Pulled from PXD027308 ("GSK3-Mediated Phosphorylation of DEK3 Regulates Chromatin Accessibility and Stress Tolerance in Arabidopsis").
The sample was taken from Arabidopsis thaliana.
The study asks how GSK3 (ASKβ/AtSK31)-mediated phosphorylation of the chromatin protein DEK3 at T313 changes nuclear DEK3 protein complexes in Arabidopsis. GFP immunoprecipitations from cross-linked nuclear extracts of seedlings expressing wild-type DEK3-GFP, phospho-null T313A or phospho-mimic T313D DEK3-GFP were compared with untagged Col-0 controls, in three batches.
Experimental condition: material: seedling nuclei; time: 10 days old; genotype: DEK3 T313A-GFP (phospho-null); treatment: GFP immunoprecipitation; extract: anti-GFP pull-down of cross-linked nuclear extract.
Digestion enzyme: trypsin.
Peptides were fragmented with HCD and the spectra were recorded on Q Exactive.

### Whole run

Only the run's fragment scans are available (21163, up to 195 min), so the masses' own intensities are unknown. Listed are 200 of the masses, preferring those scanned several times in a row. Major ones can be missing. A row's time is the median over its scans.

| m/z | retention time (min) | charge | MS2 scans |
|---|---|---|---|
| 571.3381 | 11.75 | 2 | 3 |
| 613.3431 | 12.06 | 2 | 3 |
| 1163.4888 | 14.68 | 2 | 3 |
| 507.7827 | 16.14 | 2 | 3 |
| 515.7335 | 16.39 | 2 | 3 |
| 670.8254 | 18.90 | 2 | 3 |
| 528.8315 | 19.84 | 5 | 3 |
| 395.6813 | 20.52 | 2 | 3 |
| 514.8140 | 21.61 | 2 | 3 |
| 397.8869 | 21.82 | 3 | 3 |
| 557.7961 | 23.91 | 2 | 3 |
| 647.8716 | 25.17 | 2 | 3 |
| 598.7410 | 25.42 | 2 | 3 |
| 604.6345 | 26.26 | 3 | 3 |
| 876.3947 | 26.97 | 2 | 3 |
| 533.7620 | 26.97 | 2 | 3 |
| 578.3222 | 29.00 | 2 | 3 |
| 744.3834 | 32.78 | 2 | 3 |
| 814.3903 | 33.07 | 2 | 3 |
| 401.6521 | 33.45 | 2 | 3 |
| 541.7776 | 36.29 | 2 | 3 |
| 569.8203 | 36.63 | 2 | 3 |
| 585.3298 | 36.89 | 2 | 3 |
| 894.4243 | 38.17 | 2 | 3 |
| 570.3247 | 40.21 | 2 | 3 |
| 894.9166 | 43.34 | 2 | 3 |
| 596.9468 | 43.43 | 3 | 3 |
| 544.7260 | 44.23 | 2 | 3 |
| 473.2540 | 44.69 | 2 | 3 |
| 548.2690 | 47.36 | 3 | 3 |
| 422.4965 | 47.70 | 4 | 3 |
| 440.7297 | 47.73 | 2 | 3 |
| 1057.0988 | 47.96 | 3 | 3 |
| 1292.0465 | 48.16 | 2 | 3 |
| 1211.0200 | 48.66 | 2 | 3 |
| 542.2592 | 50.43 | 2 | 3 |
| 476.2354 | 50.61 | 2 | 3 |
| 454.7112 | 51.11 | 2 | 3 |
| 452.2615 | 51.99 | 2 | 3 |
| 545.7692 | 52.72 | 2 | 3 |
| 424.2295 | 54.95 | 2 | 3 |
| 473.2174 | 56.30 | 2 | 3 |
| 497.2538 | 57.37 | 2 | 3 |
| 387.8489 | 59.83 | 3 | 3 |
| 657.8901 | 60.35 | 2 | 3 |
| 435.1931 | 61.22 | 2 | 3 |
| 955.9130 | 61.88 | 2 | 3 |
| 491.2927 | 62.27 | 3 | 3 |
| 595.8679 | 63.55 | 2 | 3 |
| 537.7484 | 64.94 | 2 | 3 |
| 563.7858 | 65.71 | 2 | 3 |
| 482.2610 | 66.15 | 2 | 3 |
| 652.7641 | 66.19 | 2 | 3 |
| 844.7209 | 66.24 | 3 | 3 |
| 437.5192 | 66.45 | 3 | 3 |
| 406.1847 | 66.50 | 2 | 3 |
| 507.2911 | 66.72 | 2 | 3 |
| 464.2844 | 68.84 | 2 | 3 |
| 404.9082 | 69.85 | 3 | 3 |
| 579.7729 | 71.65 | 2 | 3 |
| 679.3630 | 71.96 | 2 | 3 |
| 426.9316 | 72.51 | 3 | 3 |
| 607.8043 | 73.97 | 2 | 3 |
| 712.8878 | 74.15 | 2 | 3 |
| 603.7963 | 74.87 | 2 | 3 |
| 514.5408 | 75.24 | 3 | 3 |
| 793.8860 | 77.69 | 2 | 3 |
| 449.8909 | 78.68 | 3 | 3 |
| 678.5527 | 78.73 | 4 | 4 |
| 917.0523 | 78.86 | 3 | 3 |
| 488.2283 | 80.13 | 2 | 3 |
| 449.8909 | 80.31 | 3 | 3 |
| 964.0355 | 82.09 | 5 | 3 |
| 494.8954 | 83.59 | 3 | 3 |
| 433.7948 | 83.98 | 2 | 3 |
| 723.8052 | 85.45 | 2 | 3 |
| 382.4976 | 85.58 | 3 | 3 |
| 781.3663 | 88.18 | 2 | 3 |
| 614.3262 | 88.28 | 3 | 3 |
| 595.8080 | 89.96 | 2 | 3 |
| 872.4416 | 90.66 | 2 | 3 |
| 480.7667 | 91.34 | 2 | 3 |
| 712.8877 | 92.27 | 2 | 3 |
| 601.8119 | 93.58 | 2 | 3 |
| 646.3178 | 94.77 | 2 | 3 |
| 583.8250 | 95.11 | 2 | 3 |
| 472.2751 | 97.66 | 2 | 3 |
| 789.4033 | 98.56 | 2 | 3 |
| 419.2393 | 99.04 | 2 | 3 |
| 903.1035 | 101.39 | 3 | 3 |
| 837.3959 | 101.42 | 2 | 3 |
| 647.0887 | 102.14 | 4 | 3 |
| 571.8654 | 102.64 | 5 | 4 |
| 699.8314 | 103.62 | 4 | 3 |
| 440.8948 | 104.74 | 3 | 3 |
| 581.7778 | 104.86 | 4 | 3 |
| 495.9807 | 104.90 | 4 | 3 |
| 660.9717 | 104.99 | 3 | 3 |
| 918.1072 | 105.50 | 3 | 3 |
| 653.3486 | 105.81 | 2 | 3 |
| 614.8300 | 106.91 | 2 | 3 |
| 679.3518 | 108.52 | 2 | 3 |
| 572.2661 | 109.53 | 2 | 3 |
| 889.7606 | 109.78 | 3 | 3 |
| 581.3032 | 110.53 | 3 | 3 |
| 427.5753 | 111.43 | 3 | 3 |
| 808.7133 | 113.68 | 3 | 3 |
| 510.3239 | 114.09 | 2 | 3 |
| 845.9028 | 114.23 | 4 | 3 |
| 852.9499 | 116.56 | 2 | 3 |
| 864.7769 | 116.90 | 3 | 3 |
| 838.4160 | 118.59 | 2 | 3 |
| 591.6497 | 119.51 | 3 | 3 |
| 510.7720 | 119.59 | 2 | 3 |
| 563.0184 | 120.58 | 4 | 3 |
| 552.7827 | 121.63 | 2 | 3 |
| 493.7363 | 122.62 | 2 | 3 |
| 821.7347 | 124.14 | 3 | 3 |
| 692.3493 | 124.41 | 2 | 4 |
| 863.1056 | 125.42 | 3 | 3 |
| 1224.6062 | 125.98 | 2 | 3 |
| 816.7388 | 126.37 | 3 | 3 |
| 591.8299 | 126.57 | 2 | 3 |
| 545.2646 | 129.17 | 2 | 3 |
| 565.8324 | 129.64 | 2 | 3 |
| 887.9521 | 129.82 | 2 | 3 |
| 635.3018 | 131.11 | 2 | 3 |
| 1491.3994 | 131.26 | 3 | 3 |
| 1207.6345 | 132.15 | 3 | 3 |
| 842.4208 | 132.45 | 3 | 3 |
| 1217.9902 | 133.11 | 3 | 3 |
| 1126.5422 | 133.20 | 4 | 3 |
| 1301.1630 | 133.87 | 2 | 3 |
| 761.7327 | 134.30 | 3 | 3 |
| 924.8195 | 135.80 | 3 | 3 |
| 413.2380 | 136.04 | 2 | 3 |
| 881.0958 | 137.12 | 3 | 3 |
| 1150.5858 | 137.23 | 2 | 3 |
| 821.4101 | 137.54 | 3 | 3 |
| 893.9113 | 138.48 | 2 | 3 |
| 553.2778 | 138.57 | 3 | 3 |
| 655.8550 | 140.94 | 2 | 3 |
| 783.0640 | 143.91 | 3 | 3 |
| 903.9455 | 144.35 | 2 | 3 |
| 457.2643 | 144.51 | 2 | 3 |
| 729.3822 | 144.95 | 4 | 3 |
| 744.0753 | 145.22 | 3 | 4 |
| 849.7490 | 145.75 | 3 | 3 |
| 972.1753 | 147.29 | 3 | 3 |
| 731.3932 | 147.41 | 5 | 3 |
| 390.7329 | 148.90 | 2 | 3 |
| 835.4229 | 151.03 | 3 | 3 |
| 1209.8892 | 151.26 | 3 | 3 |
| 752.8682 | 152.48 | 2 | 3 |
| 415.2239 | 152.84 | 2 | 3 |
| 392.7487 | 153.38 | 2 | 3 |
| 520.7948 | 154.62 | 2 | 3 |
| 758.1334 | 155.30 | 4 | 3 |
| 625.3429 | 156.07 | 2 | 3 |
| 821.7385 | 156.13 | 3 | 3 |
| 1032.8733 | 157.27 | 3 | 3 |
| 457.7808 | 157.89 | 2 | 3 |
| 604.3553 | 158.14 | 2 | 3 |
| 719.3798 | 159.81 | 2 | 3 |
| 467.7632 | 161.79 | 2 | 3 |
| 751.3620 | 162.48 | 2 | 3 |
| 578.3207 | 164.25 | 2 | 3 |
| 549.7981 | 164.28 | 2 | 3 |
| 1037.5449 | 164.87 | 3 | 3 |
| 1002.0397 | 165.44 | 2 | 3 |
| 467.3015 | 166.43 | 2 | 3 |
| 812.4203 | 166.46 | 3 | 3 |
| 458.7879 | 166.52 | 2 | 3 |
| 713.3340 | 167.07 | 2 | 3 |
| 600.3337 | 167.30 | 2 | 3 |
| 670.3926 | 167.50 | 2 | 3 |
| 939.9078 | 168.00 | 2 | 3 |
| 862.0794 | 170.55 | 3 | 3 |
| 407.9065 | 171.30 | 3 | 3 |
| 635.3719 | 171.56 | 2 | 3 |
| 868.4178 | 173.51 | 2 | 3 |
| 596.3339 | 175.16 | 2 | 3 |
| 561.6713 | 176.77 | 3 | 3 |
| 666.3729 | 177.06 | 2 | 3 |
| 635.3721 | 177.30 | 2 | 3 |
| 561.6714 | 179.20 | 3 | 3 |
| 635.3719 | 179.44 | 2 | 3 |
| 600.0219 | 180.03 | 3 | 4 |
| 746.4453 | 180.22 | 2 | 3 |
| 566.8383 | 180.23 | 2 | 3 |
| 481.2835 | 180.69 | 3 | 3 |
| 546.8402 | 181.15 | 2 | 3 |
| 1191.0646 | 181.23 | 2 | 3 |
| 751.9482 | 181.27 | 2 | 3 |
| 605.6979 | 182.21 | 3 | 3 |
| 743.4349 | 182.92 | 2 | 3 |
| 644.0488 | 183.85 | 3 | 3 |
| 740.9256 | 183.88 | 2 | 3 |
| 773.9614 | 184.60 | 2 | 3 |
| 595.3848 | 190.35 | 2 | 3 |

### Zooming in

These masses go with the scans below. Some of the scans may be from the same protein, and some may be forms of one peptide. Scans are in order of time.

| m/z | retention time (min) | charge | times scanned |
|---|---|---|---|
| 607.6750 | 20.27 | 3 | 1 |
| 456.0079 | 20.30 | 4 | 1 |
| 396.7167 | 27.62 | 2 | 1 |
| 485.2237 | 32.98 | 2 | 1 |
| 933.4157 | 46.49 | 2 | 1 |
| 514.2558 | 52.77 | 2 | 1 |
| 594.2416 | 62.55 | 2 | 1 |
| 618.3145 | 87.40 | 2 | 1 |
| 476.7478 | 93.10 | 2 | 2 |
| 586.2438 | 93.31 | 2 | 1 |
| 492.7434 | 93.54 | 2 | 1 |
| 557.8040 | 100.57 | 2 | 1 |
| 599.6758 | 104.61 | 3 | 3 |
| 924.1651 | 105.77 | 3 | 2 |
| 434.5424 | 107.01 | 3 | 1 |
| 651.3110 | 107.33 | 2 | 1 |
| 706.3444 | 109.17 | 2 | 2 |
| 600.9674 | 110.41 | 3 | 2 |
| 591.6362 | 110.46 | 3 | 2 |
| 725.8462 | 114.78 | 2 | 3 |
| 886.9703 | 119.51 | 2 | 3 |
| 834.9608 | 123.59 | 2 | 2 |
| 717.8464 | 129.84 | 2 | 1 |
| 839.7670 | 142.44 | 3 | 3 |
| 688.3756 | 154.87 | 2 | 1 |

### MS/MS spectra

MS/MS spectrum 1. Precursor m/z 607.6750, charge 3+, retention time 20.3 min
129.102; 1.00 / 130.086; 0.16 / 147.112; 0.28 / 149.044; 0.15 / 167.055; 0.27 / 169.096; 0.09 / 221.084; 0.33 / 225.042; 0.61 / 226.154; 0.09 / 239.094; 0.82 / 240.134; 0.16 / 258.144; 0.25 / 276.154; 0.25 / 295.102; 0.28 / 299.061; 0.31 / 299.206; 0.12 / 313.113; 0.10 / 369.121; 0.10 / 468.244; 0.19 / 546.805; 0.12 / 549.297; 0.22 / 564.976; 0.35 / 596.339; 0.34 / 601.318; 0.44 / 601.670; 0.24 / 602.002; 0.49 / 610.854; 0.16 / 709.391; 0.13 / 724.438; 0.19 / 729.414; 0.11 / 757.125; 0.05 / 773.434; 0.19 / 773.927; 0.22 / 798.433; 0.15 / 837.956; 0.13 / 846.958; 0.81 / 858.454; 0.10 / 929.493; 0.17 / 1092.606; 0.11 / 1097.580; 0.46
Assigned peaks: y1 147.112; y2 276.154; y5 601.318; y6 729.414; y7 858.454; y8 929.493; y10 1097.580; y10++ 549.297; y14++ 798.433; y15++ 846.958; y15+++ 564.976; b2 226.154; b5 596.339; b6 724.438; b10 1092.606; b10++ 546.805; b11++ 610.854; b14++ 773.434; b15++ 837.956; y1-H2O 129.102; y1-NH3 130.086; y2-H2O 258.144; p-H2O+++ 601.670; p-NH3+++ 602.002; internal PA 169.096; internal PAA 240.134; internal K(+42.01)K 299.206; internal PAEK(+42.01) 468.244
Candidate: KPAEK(+42.01)KPAAEKPVEEK
Posterior probability: 70%
Close rivals: KPAEKK(+42.01)PAAEKPVEEK (prob. 5%)
These differ only in where the modification sits.
Protein: Histone H2B.6 (H2B, O23629), if the peptide is right

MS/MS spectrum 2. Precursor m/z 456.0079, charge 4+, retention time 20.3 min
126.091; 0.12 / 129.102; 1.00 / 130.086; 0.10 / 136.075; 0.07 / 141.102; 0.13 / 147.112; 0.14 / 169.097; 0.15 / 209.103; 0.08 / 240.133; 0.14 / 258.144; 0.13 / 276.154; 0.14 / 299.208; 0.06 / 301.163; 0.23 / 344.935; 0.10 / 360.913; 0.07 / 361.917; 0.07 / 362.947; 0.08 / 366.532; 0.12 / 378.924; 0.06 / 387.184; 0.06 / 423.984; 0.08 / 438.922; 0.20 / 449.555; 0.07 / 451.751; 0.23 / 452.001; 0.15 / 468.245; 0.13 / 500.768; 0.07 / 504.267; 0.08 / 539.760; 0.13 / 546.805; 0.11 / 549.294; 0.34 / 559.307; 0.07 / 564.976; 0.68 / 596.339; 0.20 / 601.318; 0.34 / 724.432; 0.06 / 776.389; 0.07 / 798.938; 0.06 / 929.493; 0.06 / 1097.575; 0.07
Assigned peaks: y1 147.112; y2 276.154; y4 504.267; y5 601.318; y5++ 301.163; y8 929.493; y9++ 500.768; y10 1097.575; y10++ 549.294; y10+++ 366.532; b4 468.245; b5 596.339; b6 724.432; b10++ 546.805; y1-H2O 129.102; y1-NH3 130.086; y2-H2O 258.144; y3-H2O 387.184; p-NH3++++ 451.751; internal PA-CO 141.102; internal PA 169.097; internal PAA 240.133; p-NH3++++ 13C 452.001
Candidate: (+42.01)-KPAEKKPAAEKPVEEK
Posterior probability: 60%
Close rivals: KPAEK(+42.01)KPAAEKPVEEK (prob. 15%); K(+42.01)PAEKKPAAEKPVEEK (prob. 10%)
These differ only in where the modification sits.
Protein: Histone H2B.6 (H2B, O23629)

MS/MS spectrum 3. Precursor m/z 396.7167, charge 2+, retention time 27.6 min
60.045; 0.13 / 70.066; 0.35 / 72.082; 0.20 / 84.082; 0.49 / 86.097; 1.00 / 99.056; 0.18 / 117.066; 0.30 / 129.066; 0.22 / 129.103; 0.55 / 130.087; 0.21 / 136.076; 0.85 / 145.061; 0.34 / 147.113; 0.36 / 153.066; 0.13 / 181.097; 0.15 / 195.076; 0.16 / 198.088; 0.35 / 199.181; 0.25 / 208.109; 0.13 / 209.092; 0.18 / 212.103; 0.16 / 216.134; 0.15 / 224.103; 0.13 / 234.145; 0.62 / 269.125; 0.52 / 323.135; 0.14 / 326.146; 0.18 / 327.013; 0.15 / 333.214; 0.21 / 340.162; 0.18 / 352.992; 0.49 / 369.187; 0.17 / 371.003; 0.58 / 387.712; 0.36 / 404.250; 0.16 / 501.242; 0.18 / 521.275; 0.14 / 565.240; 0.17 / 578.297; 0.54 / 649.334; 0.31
Assigned peaks: y1 147.113; y2 234.145; y3 333.214; y4 404.250; y1-H2O 129.103; y1-NH3 130.087; y2-H2O 216.134; b2-H2O 208.109; b2-NH3 209.092; p-H2O++ 387.712; Imm-S 60.045; Imm-P 70.066; Imm-V 72.082; Imm-K-NH3 84.082; Imm-Y 136.076
Candidate: QPYAVSK
Posterior probability: 85%
Close rivals: none
Protein: Large ribosomal subunit protein uL4z (RPL4A, Q9SF40) (or a close relative)

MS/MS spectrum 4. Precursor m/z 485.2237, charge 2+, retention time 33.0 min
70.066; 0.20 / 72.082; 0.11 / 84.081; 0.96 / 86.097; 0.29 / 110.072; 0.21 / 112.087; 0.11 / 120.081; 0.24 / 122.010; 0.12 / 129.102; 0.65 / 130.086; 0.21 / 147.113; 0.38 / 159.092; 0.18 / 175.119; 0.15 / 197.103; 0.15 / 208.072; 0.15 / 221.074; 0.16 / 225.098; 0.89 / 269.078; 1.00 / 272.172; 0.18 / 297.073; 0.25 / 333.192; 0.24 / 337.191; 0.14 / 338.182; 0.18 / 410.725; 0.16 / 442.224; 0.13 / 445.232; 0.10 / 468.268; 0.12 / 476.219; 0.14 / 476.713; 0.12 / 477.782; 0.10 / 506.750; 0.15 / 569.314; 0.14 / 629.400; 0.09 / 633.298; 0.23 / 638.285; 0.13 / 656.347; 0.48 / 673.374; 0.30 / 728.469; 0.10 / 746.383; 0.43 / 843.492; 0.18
Assigned peaks: y1 175.119; y2 272.172; y6 673.374; y6++ 337.191; y7++ 410.725; b2 297.073; y4-NH3 468.268; y5-NH3 569.314; y6-NH3 656.347; a1 122.010; a2 269.078; p-H2O++ 476.219; p-NH3++ 476.713; Imm-P 70.066; Imm-R-NH3 112.087; Imm-F 120.081
Candidate: C[+45.9877]FSTGRPR
Posterior probability: 90%
Close rivals: none
Protein: Small ribosomal subunit protein uS14c (rps14, P56804)

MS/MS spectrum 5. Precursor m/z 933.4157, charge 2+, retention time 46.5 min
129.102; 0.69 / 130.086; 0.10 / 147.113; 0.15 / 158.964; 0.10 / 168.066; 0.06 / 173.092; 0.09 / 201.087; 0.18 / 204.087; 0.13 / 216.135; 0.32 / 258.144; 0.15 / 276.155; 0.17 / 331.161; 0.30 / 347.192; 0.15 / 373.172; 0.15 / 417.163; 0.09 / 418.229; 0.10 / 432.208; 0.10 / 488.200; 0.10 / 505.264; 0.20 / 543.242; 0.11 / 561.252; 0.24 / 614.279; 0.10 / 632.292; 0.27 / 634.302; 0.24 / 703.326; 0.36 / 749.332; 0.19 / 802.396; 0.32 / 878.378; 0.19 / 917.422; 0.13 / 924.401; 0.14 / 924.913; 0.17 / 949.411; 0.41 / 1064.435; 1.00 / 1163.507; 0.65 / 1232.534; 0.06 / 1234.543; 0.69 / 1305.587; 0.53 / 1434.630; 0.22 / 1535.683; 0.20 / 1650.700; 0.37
Assigned peaks: y1 147.113; y2 276.155; y3 347.192; y4 418.229; y5 505.264; y6 634.302; y7 749.332; y8 878.378; y9 949.411; y10 1064.435; y11 1163.507; y12 1234.543; y13 1305.587; y14 1434.630; y15 1535.683; y16 1650.700; b2 216.135; b3 331.161; b4 432.208; b5 561.252; b6 632.292; b7 703.326; b8 802.396; b9 917.422; b12 1232.534; y1-H2O 129.102; y1-NH3 130.086; y2-H2O 258.144; b5-H2O 543.242; b6-H2O 614.279; p-H2O++ 924.401; p-NH3++ 924.913; internal EA-CO 173.092; internal EA 201.087; internal TEAA 373.172; internal DTEA 417.163
Candidate: SKDTEAAVDAEDESAAEK
Posterior probability: 99%
Close rivals: none
Protein: H/ACA ribonucleoprotein complex subunit 4 (CBF5, Q9LD90)

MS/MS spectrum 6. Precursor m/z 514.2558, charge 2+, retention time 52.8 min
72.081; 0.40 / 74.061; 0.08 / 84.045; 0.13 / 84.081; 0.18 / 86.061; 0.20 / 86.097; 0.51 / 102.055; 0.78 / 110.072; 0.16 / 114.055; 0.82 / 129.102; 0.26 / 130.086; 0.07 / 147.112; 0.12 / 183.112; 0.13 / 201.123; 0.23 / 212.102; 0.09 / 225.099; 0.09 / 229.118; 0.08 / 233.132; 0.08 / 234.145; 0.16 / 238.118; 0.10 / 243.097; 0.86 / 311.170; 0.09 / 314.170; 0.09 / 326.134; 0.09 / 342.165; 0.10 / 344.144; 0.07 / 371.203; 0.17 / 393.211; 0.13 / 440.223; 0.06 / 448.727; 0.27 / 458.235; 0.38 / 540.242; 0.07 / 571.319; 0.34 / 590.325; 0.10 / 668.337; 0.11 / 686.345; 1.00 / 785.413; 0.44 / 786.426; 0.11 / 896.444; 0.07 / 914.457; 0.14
Assigned peaks: y1 147.112; y2 234.145; y3 371.203; y4 458.235; y5 571.319; y6 686.345; y7 785.413; y7++ 393.211; y8 914.457; b1 114.055; b2 243.097; b3 342.165; y1-H2O 129.102; y1-NH3 130.086; y4-H2O 440.223; y6-H2O 668.337; y8-H2O 896.444; y8-H2O++ 448.727; a1 86.061; a3 314.170; internal IS-H2O 183.112; internal IS 201.123; internal SH 225.099; internal EV 229.118; internal EVD-H2O 326.134; internal EVD 344.144; Imm-V 72.081; Imm-E-H2O 84.045; Imm-K-NH3 84.081; Imm-L/I 86.097; Imm-E 102.055; Imm-H 110.072
Candidate: (+42.01)-AEVDISHSK
Posterior probability: 99%
Close rivals: none
Protein: H/ACA ribonucleoprotein complex subunit 4 (CBF5, Q9LD90)

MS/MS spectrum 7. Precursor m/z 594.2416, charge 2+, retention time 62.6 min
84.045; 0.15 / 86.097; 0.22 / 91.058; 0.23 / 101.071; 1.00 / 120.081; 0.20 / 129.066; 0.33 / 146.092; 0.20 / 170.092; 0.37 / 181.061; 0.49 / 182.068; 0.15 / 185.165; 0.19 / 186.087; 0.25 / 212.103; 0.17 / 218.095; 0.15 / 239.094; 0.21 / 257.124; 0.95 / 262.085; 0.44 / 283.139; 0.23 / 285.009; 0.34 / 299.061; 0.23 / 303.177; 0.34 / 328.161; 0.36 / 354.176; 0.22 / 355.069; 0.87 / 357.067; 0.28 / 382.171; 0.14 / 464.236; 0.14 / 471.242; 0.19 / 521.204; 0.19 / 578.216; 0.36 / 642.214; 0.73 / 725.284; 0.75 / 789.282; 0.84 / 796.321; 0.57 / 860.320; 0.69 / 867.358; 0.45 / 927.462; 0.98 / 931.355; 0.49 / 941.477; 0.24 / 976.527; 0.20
Assigned peaks: y5 642.214; y6 789.282; y7 860.320; y8 931.355; b2 129.066; b3 257.124; b4 328.161; y5-CH4SO 578.216; y6-CH4SO 725.284; y7-CH4SO 796.321; y8-CH4SO 867.358; b5-NH3 382.171; a2 101.071; Imm-Q-NH3 84.045; Imm-F 120.081
Candidate: AGQAAFGNM[+15.9949]C[+45.9877]R
Posterior probability: 90%
Close rivals: none
Protein: Large ribosomal subunit protein uL4z (RPL4A, Q9SF40) (or a close relative)

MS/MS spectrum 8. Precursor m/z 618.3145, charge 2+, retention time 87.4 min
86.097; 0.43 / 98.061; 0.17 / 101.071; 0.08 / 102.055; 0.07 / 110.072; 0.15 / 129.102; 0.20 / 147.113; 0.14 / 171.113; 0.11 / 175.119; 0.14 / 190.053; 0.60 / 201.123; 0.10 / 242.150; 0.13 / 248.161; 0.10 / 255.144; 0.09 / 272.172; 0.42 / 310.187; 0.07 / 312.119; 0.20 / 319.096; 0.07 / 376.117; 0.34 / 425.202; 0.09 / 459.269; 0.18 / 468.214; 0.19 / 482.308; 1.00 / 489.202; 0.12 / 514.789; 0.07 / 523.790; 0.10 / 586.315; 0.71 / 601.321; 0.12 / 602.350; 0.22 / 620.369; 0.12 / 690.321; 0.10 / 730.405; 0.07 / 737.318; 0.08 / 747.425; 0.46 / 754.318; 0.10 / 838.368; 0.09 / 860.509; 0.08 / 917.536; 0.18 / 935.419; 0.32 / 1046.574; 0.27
Assigned peaks: y1 175.119; y2 272.172; y4 482.308; y5++ 310.187; y6 747.425; y7 860.509; y8 917.536; y8++ 459.269; y9 1046.574; y9++ 523.790; b1 190.053; b2 319.096; b3 376.117; b4 489.202; b6 754.318; y2-NH3 255.144; y6-NH3 730.405; y9-H2O++ 514.789; b3-CH4SO 312.119; b4-CH4SO 425.202; b6-CH4SO 690.321; p-CH4SO++ 586.315; internal GI 171.113; internal IQ 242.150; Imm-L/I 86.097; Imm-Q 101.071; Imm-E 102.055; Imm-H 110.072
Candidate: (+42.01)-M(+15.99)EGIQHPIPR
Posterior probability: 99%
Close rivals: none
Protein: PHD finger protein ALFIN-LIKE 7 (AL7, Q8LA16)

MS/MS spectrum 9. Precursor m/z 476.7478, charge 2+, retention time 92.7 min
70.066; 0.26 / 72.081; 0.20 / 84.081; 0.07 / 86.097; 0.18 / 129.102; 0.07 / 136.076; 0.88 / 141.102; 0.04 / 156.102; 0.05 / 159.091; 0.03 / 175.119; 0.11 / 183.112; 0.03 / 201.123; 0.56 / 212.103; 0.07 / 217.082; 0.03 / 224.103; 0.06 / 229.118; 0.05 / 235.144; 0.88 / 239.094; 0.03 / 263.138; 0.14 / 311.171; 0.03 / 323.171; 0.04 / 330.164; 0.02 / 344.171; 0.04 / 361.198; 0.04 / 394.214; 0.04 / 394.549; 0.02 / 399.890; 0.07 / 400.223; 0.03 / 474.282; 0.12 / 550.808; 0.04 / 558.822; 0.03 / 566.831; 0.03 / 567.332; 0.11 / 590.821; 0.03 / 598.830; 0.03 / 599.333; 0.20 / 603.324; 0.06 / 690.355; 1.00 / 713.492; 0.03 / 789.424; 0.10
Assigned peaks: y1 175.119; y2 361.198; y3 474.282; y4 603.324; y5 690.355; y6 789.424; b2 263.138; y2-NH3 344.171; a2 235.144; internal SE 217.082; internal SEL 330.164; Imm-V 72.081; Imm-L/I 86.097; Imm-Y 136.076; Imm-W 159.091
Candidate: YVSELWR
Posterior probability: 99%
Close rivals: none
Protein: Large ribosomal subunit protein eL15z (RPL15A, O23515) (or a close relative)

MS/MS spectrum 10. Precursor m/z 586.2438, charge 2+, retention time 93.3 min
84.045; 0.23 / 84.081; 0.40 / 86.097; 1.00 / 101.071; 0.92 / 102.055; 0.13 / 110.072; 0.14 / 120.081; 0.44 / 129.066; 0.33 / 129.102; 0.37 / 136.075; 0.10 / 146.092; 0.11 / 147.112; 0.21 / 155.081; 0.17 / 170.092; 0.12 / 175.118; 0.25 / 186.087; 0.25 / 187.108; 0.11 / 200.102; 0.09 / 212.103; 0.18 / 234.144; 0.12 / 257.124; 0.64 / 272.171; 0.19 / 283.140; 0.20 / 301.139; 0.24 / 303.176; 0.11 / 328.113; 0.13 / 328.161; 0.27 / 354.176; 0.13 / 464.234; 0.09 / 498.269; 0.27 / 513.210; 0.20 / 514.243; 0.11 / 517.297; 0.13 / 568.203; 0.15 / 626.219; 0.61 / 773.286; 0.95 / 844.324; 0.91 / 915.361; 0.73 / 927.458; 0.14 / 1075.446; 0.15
Compared with scan 7, this peptide measures about 16.00 Da lighter. Shared peaks include that scan's b2, b3 and b4. Shifted by that mass: scan 7's y5 to 626.219, y6 to 773.286, y7 to 844.324, y8 to 915.361.
Assigned peaks: y1 175.118; y5 626.219; y6 773.286; y7 844.324; y8 915.361; b2 129.066; b3 257.124; b4 328.161; a2 101.071; internal GQ 186.087; internal QA 200.102; Imm-Q-NH3 84.045; Imm-F 120.081
Candidate: AGQAAFGNMC[+45.9877]R
Posterior probability: 90%
Close rivals: none
Protein: Large ribosomal subunit protein uL4z (RPL4A, Q9SF40) (or a close relative)

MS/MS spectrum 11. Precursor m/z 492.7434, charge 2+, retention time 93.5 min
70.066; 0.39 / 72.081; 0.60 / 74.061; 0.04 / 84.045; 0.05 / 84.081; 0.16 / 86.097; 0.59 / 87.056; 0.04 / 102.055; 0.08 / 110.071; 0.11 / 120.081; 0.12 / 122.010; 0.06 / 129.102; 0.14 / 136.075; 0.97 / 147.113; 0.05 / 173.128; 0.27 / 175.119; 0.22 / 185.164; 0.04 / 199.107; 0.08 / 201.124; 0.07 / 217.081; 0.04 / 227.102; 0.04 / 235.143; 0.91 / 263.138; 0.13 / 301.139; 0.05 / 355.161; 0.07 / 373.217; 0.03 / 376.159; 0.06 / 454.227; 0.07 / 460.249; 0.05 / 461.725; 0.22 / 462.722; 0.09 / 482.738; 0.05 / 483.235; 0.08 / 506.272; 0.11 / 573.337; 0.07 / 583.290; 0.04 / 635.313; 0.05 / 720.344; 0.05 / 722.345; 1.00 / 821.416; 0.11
Against scan 9, the neutral mass is about 31.99 Da heavier. Recurring here: that scan's b2 and y1. Shifted by that mass: that scan's y3 to 506.272, y4 to 635.313, y5 to 722.345, y6 to 821.416.
Assigned peaks: y1 175.119; y3 506.272; y4 635.313; y5 722.345; y6 821.416; b2 263.138; y2-NH3 376.159; a2 235.143; internal SE 217.081; Imm-V 72.081; Imm-E-H2O 84.045; Imm-L/I 86.097; Imm-E 102.055; Imm-Y 136.075
Candidate: YVSELW(+31.99)R
Posterior probability: 90%
Close rivals: none
Protein: Large ribosomal subunit protein eL15z (RPL15A, O23515) (or a close relative)

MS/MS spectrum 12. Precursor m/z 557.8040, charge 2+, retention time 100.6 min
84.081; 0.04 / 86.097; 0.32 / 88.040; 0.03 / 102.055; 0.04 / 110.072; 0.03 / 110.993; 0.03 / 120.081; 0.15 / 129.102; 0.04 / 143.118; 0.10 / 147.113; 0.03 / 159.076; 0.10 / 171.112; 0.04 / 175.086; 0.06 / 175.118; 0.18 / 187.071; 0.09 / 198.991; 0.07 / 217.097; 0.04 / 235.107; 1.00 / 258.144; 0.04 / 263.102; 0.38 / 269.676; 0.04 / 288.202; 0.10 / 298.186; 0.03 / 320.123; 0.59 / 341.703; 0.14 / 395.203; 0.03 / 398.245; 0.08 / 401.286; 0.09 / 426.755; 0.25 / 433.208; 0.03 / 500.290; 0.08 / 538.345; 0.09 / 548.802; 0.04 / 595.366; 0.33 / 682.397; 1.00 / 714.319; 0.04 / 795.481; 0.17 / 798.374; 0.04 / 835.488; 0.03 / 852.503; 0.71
Assigned peaks: y1 175.118; y2 288.202; y3 401.286; y4 538.345; y5 595.366; y5++ 298.186; y6 682.397; y6++ 341.703; y7 795.481; y7++ 398.245; y8 852.503; y8++ 426.755; y9++ 500.290; b2 263.102; b3 320.123; b4 433.208; b7 714.319; a1 88.040; a2 235.107; p-H2O++ 548.802; internal GL-CO 143.118; internal GL 171.112; internal GLS 258.144; internal LSGH 395.203; Imm-L/I 86.097; Imm-H 110.072; Imm-F 120.081
Candidate: DFGLSGHILR
Posterior probability: 99%
Close rivals: none
Protein: Small ribosomal subunit protein uS14c (rps14, P56804)

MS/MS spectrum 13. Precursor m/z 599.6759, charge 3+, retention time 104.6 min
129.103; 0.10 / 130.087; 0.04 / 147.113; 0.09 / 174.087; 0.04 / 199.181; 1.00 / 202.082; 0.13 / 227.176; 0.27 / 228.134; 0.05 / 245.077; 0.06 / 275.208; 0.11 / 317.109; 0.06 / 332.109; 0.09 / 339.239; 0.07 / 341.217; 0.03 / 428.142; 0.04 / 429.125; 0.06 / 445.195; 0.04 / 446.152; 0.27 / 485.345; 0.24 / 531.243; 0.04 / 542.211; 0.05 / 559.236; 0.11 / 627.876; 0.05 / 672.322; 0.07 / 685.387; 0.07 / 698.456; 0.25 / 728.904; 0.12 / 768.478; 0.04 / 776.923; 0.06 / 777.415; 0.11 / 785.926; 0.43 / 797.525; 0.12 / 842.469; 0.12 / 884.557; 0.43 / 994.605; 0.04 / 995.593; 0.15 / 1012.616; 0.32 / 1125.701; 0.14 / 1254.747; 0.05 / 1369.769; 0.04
Assigned peaks: y1 147.113; y2 275.208; y4 485.345; y6 698.456; y7 797.525; y8 884.557; y9 1012.616; y10 1125.701; y11 1254.747; y11++ 627.876; y12 1369.769; y12++ 685.387; y13++ 728.904; y14++ 785.926; y15++ 842.469; b2 227.176; b3 341.217; b6 672.322; y1-H2O 129.103; y1-NH3 130.087; y9-H2O 994.605; y9-NH3 995.593; y14-H2O++ 776.923; y14-NH3++ 777.415; a2 199.181; internal NS-CO 174.087; internal NS 202.082; internal IN 228.134; internal DE 245.077; internal NSD 317.109; internal SDE 332.109; internal PIK 339.239; internal SDEI 445.195; internal NSDE 446.152
Candidate: IINSDEIQSVVNPIKK
Posterior probability: 99%
Close rivals: none
Protein: Large ribosomal subunit protein uL4z (RPL4A, Q9SF40)

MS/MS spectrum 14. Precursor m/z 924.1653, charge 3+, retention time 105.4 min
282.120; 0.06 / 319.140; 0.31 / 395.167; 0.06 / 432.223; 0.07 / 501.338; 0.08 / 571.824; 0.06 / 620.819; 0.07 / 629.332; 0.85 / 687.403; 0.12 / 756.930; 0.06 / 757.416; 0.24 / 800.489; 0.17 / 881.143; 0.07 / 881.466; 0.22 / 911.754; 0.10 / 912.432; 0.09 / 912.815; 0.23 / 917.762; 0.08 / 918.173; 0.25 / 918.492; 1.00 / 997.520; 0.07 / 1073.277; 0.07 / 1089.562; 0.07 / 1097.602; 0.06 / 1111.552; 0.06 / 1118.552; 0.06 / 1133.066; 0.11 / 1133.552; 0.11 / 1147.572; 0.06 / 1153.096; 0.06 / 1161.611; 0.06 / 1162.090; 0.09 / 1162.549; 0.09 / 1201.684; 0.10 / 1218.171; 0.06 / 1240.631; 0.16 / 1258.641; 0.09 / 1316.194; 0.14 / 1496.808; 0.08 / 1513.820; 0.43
Assigned peaks: -
Candidate: none found

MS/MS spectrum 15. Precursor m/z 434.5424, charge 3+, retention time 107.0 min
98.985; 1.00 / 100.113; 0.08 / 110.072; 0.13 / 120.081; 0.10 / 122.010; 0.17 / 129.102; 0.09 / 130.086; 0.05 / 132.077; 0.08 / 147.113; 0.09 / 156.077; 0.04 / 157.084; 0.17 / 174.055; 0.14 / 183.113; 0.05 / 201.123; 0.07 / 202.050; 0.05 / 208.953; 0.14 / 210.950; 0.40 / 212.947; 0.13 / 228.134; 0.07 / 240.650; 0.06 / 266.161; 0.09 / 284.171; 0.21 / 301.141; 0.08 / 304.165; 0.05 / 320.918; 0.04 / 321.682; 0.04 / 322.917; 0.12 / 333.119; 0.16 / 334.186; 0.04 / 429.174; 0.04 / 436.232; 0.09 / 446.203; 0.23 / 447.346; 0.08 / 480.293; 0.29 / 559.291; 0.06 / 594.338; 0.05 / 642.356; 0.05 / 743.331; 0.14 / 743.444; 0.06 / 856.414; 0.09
Assigned peaks: y1 147.113; y2 284.171; y4 480.293; y4++ 240.650; y5 594.338; y6 743.331; y7 856.414; b2 228.134; b3 446.203; b4 559.291; y1-H2O 129.102; y1-NH3 130.086; y2-H2O 266.161; b3-NH3 429.174; internal PVH 334.186; Imm-H 110.072
Candidate: INW[+31.9898]IC[+45.9877]NPVHK
Posterior probability: 40%
Close rivals: none
Protein: Large ribosomal subunit protein eL15z (RPL15A, O23515) (or a close relative), if the peptide is right

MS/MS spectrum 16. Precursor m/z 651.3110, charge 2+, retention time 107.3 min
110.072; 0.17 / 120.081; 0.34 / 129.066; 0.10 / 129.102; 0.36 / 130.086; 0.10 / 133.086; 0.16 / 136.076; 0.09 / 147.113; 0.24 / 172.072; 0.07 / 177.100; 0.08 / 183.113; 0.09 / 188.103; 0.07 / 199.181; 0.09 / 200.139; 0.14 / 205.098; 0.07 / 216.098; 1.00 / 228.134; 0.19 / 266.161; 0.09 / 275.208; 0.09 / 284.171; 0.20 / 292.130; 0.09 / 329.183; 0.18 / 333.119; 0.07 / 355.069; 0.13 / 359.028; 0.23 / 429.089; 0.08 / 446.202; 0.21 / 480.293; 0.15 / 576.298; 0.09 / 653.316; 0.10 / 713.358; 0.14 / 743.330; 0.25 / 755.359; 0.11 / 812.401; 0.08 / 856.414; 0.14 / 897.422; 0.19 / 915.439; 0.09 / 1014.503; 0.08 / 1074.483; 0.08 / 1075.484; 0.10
Assigned peaks: y1 147.113; y2 284.171; y4 480.293; y6 743.330; y7 856.414; y8 1074.483; b2 228.134; b3 446.202; y1-H2O 129.102; y1-NH3 130.086; y2-H2O 266.161; a2 200.139; Imm-H 110.072; y8 13C 1075.484
Candidate: INW[+31.9898]IC[+45.9877]NPVHK
Posterior probability: 40%
Close rivals: none
Protein: Large ribosomal subunit protein eL15z (RPL15A, O23515) (or a close relative), if the peptide is right

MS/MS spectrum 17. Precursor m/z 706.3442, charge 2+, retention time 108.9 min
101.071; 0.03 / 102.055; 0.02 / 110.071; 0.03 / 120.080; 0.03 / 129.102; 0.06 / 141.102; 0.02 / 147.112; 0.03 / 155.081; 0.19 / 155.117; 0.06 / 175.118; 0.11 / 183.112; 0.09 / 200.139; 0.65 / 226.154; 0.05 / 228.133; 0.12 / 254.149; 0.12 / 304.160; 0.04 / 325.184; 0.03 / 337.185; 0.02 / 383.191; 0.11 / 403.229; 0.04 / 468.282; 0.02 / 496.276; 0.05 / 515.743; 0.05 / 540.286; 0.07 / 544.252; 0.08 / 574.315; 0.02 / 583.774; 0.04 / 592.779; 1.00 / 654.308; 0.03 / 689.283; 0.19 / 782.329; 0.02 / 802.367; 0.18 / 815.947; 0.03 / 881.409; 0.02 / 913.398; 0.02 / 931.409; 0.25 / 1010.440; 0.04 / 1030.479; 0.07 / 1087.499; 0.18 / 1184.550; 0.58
Assigned peaks: y1 175.118; y2 304.160; y3 403.229; y4 540.286; y5 689.283; y6 802.367; y7 931.409; y8 1030.479; y8++ 515.743; y9 1087.499; y9++ 544.252; y10 1184.550; y10++ 592.779; b2 228.133; b3 325.184; y7-H2O 913.398; y10-H2O++ 583.774; a2 200.139; internal PG 155.081; internal PGV 254.149; internal PGVE 383.191; internal PGVEL 496.276; Imm-E 102.055; Imm-H 110.071
Candidate: NLPGVELC[+45.9877]HVER
Posterior probability: 90%
Close rivals: none
Protein: Large ribosomal subunit protein uL4z (RPL4A, Q9SF40) (or a close relative)

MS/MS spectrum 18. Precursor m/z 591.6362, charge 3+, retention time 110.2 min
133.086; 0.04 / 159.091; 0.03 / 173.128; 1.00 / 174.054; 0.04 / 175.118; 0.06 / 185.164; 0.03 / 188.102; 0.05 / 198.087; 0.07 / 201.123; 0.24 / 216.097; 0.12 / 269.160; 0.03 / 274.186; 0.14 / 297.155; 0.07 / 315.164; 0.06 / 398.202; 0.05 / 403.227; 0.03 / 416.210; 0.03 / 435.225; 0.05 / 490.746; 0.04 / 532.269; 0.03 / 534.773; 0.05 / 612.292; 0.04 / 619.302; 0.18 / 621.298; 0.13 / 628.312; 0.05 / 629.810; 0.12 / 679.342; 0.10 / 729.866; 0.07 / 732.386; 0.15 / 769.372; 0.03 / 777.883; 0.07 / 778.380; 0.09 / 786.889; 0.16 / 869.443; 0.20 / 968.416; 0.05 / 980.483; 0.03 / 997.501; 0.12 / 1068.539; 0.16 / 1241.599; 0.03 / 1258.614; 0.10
Assigned peaks: y1 175.118; y2 274.186; y3 403.227; y4 532.269; y5 619.302; y6 732.386; y7 869.443; y7++ 435.225; y8 997.501; y9 1068.539; y9++ 534.773; y10 1258.614; y10++ 629.810; y11++ 679.342; y12++ 729.866; y13++ 786.889; b2 201.123; b3 315.164; b4 416.210; y8-NH3 980.483; y8-NH3++ 490.746; y10-NH3++ 621.298; y13-H2O++ 777.883; y13-NH3++ 778.380; b3-H2O 297.155; b4-H2O 398.202; a2 173.128; internal NT-CO 188.102; internal NT-H2O 198.087; internal NT 216.097; Imm-W 159.091
Candidate: SLNTVW(+3.99)AQHLSEEVR
Posterior probability: 90%
Close rivals: none
Protein: Large ribosomal subunit protein uL3z (ARP1, P17094)

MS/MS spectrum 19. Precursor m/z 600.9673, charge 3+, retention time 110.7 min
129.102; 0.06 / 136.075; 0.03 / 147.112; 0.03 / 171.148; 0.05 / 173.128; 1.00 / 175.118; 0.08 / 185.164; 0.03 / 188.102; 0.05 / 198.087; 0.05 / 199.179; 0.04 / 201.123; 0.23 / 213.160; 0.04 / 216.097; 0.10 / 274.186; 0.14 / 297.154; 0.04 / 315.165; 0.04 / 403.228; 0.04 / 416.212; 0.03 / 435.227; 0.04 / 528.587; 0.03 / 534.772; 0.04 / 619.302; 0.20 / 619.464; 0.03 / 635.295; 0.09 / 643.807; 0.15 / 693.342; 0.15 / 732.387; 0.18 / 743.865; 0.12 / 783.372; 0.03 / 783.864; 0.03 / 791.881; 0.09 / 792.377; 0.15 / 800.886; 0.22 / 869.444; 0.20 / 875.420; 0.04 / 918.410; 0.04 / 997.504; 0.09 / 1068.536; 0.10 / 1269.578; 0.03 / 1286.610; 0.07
Compared with scan 18, the neutral mass is about 27.99 Da heavier. The peaks in common include that scan's y3, y5, y6, y7, y7++, y8, y9 and y9++. Shifted by that mass, divided by the ion's charge: scan 18's y10 to 1286.610, y10++ to 643.807, y11++ to 693.342, y12++ to 743.865, y13++ to 800.886.
Assigned peaks: y1 175.118; y2 274.186; y3 403.228; y5 619.302; y6 732.387; y7 869.444; y7++ 435.227; y8 997.504; y9 1068.536; y9++ 534.772; y10 1286.610; y10++ 643.807; y11++ 693.342; y12++ 743.865; y13++ 800.886; b2 201.123; b3 315.165; b4 416.212; y10-NH3 1269.578; y10-NH3++ 635.295; y13-H2O++ 791.881; y13-NH3++ 792.377; b3-H2O 297.154; a2 173.128; internal NT-CO 188.102; internal NT-H2O 198.087; internal NT 216.097
Candidate: SLNTVW(+31.99)AQHLSEEVR
Posterior probability: 90%
Close rivals: none
Protein: Large ribosomal subunit protein uL3z (ARP1, P17094)

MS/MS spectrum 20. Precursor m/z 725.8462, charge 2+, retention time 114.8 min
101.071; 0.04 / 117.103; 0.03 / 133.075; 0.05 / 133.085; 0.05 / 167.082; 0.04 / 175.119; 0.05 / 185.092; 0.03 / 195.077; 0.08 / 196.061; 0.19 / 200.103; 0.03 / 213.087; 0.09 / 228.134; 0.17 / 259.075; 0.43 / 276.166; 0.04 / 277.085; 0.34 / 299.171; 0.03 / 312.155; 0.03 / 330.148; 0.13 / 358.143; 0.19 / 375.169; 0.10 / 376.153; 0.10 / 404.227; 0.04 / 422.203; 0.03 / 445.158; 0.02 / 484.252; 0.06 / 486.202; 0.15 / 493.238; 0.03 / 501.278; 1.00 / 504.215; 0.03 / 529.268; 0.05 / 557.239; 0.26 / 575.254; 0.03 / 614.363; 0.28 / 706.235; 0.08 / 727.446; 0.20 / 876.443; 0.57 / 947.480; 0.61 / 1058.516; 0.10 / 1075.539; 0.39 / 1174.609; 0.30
Assigned peaks: y1 175.119; y2 276.166; y4 404.227; y5 501.278; y6 614.363; y7 727.446; y8 876.443; y9 947.480; y10 1075.539; y11 1174.609; b2 277.085; b3 376.153; b4 504.215; b5 575.254; y5-NH3 484.252; y6-NH3++ 299.171; y10-NH3 1058.516; y10-H2O++ 529.268; b2-CH4SO 213.087; b2-H2O 259.075; b3-CH4SO 312.155; b3-H2O 358.143; b4-H2O 486.202; b5-H2O 557.239; b6-H2O 706.235; internal QA 200.103; internal VQ 228.134; internal M[+15.9949]VQ 375.169; Imm-Q 101.071
Candidate: EM[+15.9949]VQAC[+45.9877]LLPGATR
Posterior probability: 90%
Close rivals: none
Protein: Small ribosomal subunit protein uS14c (rps14, P56804)

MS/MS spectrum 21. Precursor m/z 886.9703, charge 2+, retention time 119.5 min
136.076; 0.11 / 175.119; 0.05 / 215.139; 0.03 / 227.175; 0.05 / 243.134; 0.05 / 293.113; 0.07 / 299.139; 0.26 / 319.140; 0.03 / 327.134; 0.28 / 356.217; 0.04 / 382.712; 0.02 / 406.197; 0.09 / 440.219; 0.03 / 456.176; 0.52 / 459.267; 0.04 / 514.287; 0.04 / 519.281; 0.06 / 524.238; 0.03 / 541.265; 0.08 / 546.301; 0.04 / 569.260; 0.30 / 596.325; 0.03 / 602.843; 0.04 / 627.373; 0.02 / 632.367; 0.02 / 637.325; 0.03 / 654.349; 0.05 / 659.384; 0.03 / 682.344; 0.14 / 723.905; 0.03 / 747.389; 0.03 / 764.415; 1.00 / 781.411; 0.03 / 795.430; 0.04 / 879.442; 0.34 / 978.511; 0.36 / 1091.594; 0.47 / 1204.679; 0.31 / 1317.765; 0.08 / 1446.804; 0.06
Assigned peaks: y1 175.119; y4 459.267; y5 596.325; y7 764.415; y7++ 382.712; y8 879.442; y9 978.511; y10 1091.594; y10++ 546.301; y11 1204.679; y11++ 602.843; y12 1317.765; y12++ 659.384; y13 1446.804; y13++ 723.905; b2 327.134; b3 456.176; b4 569.260; b5 682.344; b6 795.430; y7-NH3 747.389; a2 299.139; a4 541.265; a5 654.349; internal EI-CO 215.139; internal II 227.175; internal EI 243.134; internal YE 293.113; internal EII 356.217; internal YEI 406.197; internal YEII 519.281; Imm-Y 136.076
Candidate: YYEIILVDPAHNAVR
Posterior probability: 99%
Close rivals: none
Protein: Large ribosomal subunit protein eL15z (RPL15A, O23515) (or a close relative)

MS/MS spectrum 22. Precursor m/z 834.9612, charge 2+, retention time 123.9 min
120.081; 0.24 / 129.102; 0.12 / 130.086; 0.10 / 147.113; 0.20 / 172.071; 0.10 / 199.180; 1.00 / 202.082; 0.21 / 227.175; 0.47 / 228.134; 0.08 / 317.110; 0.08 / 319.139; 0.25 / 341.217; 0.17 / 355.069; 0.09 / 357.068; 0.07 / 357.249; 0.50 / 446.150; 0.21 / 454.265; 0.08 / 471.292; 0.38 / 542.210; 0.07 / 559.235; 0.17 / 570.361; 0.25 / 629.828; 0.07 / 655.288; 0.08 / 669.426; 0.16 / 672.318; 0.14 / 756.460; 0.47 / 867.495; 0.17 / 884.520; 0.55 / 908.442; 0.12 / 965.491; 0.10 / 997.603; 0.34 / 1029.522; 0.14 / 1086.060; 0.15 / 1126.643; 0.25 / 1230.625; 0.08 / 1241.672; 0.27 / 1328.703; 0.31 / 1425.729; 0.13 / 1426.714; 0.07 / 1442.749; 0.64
Against scan 13, the neutral mass is about 128.10 Da lighter. Shared peaks include that scan's b2, b3, b6 and y1. Moved by the same mass: scan 13's y4 to 357.249 (y3 here), y6 to 570.361 (y5 here), y7 to 669.426 (y6 here), y8 to 756.460 (y7 here), y9 to 884.520 (y8 here).
Assigned peaks: y1 147.113; y3 357.249; y4 471.292; y5 570.361; y6 669.426; y7 756.460; y8 884.520; y9 997.603; y10 1126.643; y11 1241.672; y12 1328.703; y13 1442.749; b2 227.175; b3 341.217; b6 672.318; y1-H2O 129.102; y1-NH3 130.086; y4-NH3 454.265; y8-NH3 867.495; y13-NH3 1425.729; b6-NH3 655.288; a2 199.180; internal NS 202.082; internal IN 228.134; internal NSD 317.110; internal NSDE 446.150
Candidate: IINSDEIQSVVNPIK
Posterior probability: 99%
Close rivals: none
Protein: Large ribosomal subunit protein uL4z (RPL4A, Q9SF40)

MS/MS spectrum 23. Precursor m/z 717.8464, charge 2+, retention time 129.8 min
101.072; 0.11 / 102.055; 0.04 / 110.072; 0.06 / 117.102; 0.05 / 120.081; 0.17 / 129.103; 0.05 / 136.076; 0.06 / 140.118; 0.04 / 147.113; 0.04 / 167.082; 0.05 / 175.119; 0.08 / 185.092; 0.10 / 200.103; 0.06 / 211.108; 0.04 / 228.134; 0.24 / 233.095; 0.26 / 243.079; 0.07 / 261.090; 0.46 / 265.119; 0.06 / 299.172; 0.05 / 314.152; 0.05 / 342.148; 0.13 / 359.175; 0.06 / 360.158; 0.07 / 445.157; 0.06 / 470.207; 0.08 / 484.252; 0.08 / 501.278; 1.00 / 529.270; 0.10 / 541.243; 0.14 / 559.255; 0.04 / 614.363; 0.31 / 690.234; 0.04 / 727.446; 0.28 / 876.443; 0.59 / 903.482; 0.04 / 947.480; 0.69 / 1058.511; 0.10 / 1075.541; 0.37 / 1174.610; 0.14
Against scan 20, the neutral mass is about 16.00 Da lighter. The peaks in common include scan 20's y1, y5, y6, y7, y8, y9, y10 and y11. Moved by the same mass: scan 20's b2 to 261.090, b3 to 360.158, b5 to 559.255.
Assigned peaks: y1 175.119; y5 501.278; y6 614.363; y7 727.446; y8 876.443; y9 947.480; y10 1075.541; y11 1174.610; b2 261.090; b3 360.158; b5 559.255; y5-NH3 484.252; y6-NH3++ 299.172; y10-NH3 1058.511; y10-H2O++ 529.270; b2-H2O 243.079; b3-H2O 342.148; b4-H2O 470.207; b5-H2O 541.243; b6-H2O 690.234; a1 102.055; a2 233.095; internal QA 200.103; internal VQ 228.134; internal MVQ 359.175; Imm-Q 101.072
Candidate: EMVQAC[+45.9877]LLPGATR
Posterior probability: 90%
Close rivals: none
Protein: Small ribosomal subunit protein uS14c (rps14, P56804)

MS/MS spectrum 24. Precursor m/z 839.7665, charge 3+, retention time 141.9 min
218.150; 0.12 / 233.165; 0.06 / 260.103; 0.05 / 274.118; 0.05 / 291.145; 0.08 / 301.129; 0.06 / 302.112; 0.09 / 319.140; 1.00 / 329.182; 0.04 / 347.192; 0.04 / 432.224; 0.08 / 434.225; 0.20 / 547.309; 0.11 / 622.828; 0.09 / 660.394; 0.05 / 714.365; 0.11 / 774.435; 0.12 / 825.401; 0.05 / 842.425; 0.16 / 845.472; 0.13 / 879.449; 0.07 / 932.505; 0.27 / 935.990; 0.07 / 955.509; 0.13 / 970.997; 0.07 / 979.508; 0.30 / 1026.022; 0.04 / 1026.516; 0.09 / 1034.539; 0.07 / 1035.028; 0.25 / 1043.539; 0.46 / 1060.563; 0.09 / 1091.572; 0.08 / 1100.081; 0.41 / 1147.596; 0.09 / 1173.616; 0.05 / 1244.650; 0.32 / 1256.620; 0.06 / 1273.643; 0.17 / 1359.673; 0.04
Assigned peaks: -
Candidate: not identified

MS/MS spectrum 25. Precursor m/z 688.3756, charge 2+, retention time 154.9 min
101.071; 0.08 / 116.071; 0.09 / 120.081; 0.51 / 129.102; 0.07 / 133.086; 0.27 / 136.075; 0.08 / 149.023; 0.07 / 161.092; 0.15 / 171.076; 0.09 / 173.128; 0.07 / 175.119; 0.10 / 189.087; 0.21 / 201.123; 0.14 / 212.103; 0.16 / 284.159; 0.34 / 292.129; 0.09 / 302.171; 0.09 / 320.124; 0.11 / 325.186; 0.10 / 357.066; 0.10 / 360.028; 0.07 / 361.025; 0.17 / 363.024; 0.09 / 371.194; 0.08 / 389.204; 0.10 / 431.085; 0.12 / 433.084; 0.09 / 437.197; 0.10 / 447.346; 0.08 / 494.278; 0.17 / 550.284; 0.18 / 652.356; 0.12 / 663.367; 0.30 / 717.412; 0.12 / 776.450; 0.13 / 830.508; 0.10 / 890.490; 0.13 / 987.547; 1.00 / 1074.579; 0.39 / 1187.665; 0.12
Assigned peaks: y1 175.119; y3 437.197; y4 550.284; y5 663.367; y6 776.450; y7 890.490; y8 987.547; y8++ 494.278; y9 1074.579; y10 1187.665; b2 189.087; b3 302.171; b4 389.204; b2-H2O 171.076; b3-H2O 284.159; b4-H2O 371.194; a2 161.092; internal LS-CO 173.128; internal LS 201.123; internal PN 212.103; internal PNI 325.186
Candidate: STLSPNIIILC[+45.9877]R
Posterior probability: 90%
Close rivals: none
Protein: Hydrophobic seed protein domain-containing protein (C24_LOCUS18868, A0A5S9XUT2)

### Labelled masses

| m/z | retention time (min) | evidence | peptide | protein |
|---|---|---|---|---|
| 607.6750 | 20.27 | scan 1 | KPAEK(+42.01)KPAAEKPVEEK (uncertain) | H2B, if the peptide is right |
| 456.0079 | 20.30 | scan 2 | (+42.01)-KPAEKKPAAEKPVEEK (site uncertain) | H2B |
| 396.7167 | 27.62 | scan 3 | QPYAVSK | RPL4A (or a close relative) |
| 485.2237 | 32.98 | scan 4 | C[+45.9877]FSTGRPR | rps14 |
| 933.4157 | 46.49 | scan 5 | SKDTEAAVDAEDESAAEK | CBF5 |
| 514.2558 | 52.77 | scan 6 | (+42.01)-AEVDISHSK | CBF5 |
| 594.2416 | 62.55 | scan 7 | AGQAAFGNM[+15.9949]C[+45.9877]R | RPL4A (or a close relative) |
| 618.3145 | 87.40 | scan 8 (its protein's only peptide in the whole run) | (+42.01)-M(+15.99)EGIQHPIPR | AL7 (rests on one peptide) |
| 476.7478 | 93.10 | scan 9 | YVSELWR | RPL15A (or a close relative) |
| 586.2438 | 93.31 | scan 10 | AGQAAFGNMC[+45.9877]R | RPL4A (or a close relative) |
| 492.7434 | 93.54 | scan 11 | YVSELW(+31.99)R | RPL15A (or a close relative) |
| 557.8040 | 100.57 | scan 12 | DFGLSGHILR | rps14 |
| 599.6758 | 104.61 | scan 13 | IINSDEIQSVVNPIKK | RPL4A |
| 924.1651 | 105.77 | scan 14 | no label | - |
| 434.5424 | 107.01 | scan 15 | INW[+31.9898]IC[+45.9877]NPVHK (only a guess) | RPL15A (or a close relative), if the peptide is right |
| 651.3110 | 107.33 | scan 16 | INW[+31.9898]IC[+45.9877]NPVHK (only a guess) | RPL15A (or a close relative), if the peptide is right |
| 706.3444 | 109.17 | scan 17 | NLPGVELC[+45.9877]HVER | RPL4A (or a close relative) |
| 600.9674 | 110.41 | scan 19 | SLNTVW(+31.99)AQHLSEEVR | ARP1 |
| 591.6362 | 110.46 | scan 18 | SLNTVW(+3.99)AQHLSEEVR | ARP1 |
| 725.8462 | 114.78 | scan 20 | EM[+15.9949]VQAC[+45.9877]LLPGATR | rps14 |
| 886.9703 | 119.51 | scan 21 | YYEIILVDPAHNAVR | RPL15A (or a close relative) |
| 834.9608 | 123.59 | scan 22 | IINSDEIQSVVNPIK | RPL4A |
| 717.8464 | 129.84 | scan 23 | EMVQAC[+45.9877]LLPGATR | rps14 |
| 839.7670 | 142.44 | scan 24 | no label | - |
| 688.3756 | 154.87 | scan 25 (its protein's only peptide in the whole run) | STLSPNIIILC[+45.9877]R | Hydrophobic seed protein domain-containing protein (A0A5S9XUT2) (rests on one peptide) |

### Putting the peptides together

- Scans 3, 7, 10, 13, 17 and 22: 5 peptides of Large ribosomal subunit protein uL4z (RPL4A, Q9SF40). These scans cover residues 55-61, 92-102, 229-240 and 298-313 of its 406 residues. 3 of the peptides could also come from a close relative.
- Scans 4, 12, 20 and 23: 3 peptides of Small ribosomal subunit protein uS14c (rps14, P56804). These scans cover residues 63-70 and 75-97 of its 100 residues.
- Scans 5 and 6: 2 peptides of H/ACA ribonucleoprotein complex subunit 4 (CBF5, Q9LD90). These scans cover residues 2-10 and 526-543 of its 565 residues.
- Scans 9, 11 and 21: 2 peptides of Large ribosomal subunit protein eL15z (RPL15A, O23515). These scans cover residues 6-12 and 129-143 of its 204 residues. Each could also come from a close relative. Scans 15 and 16 may belong here too.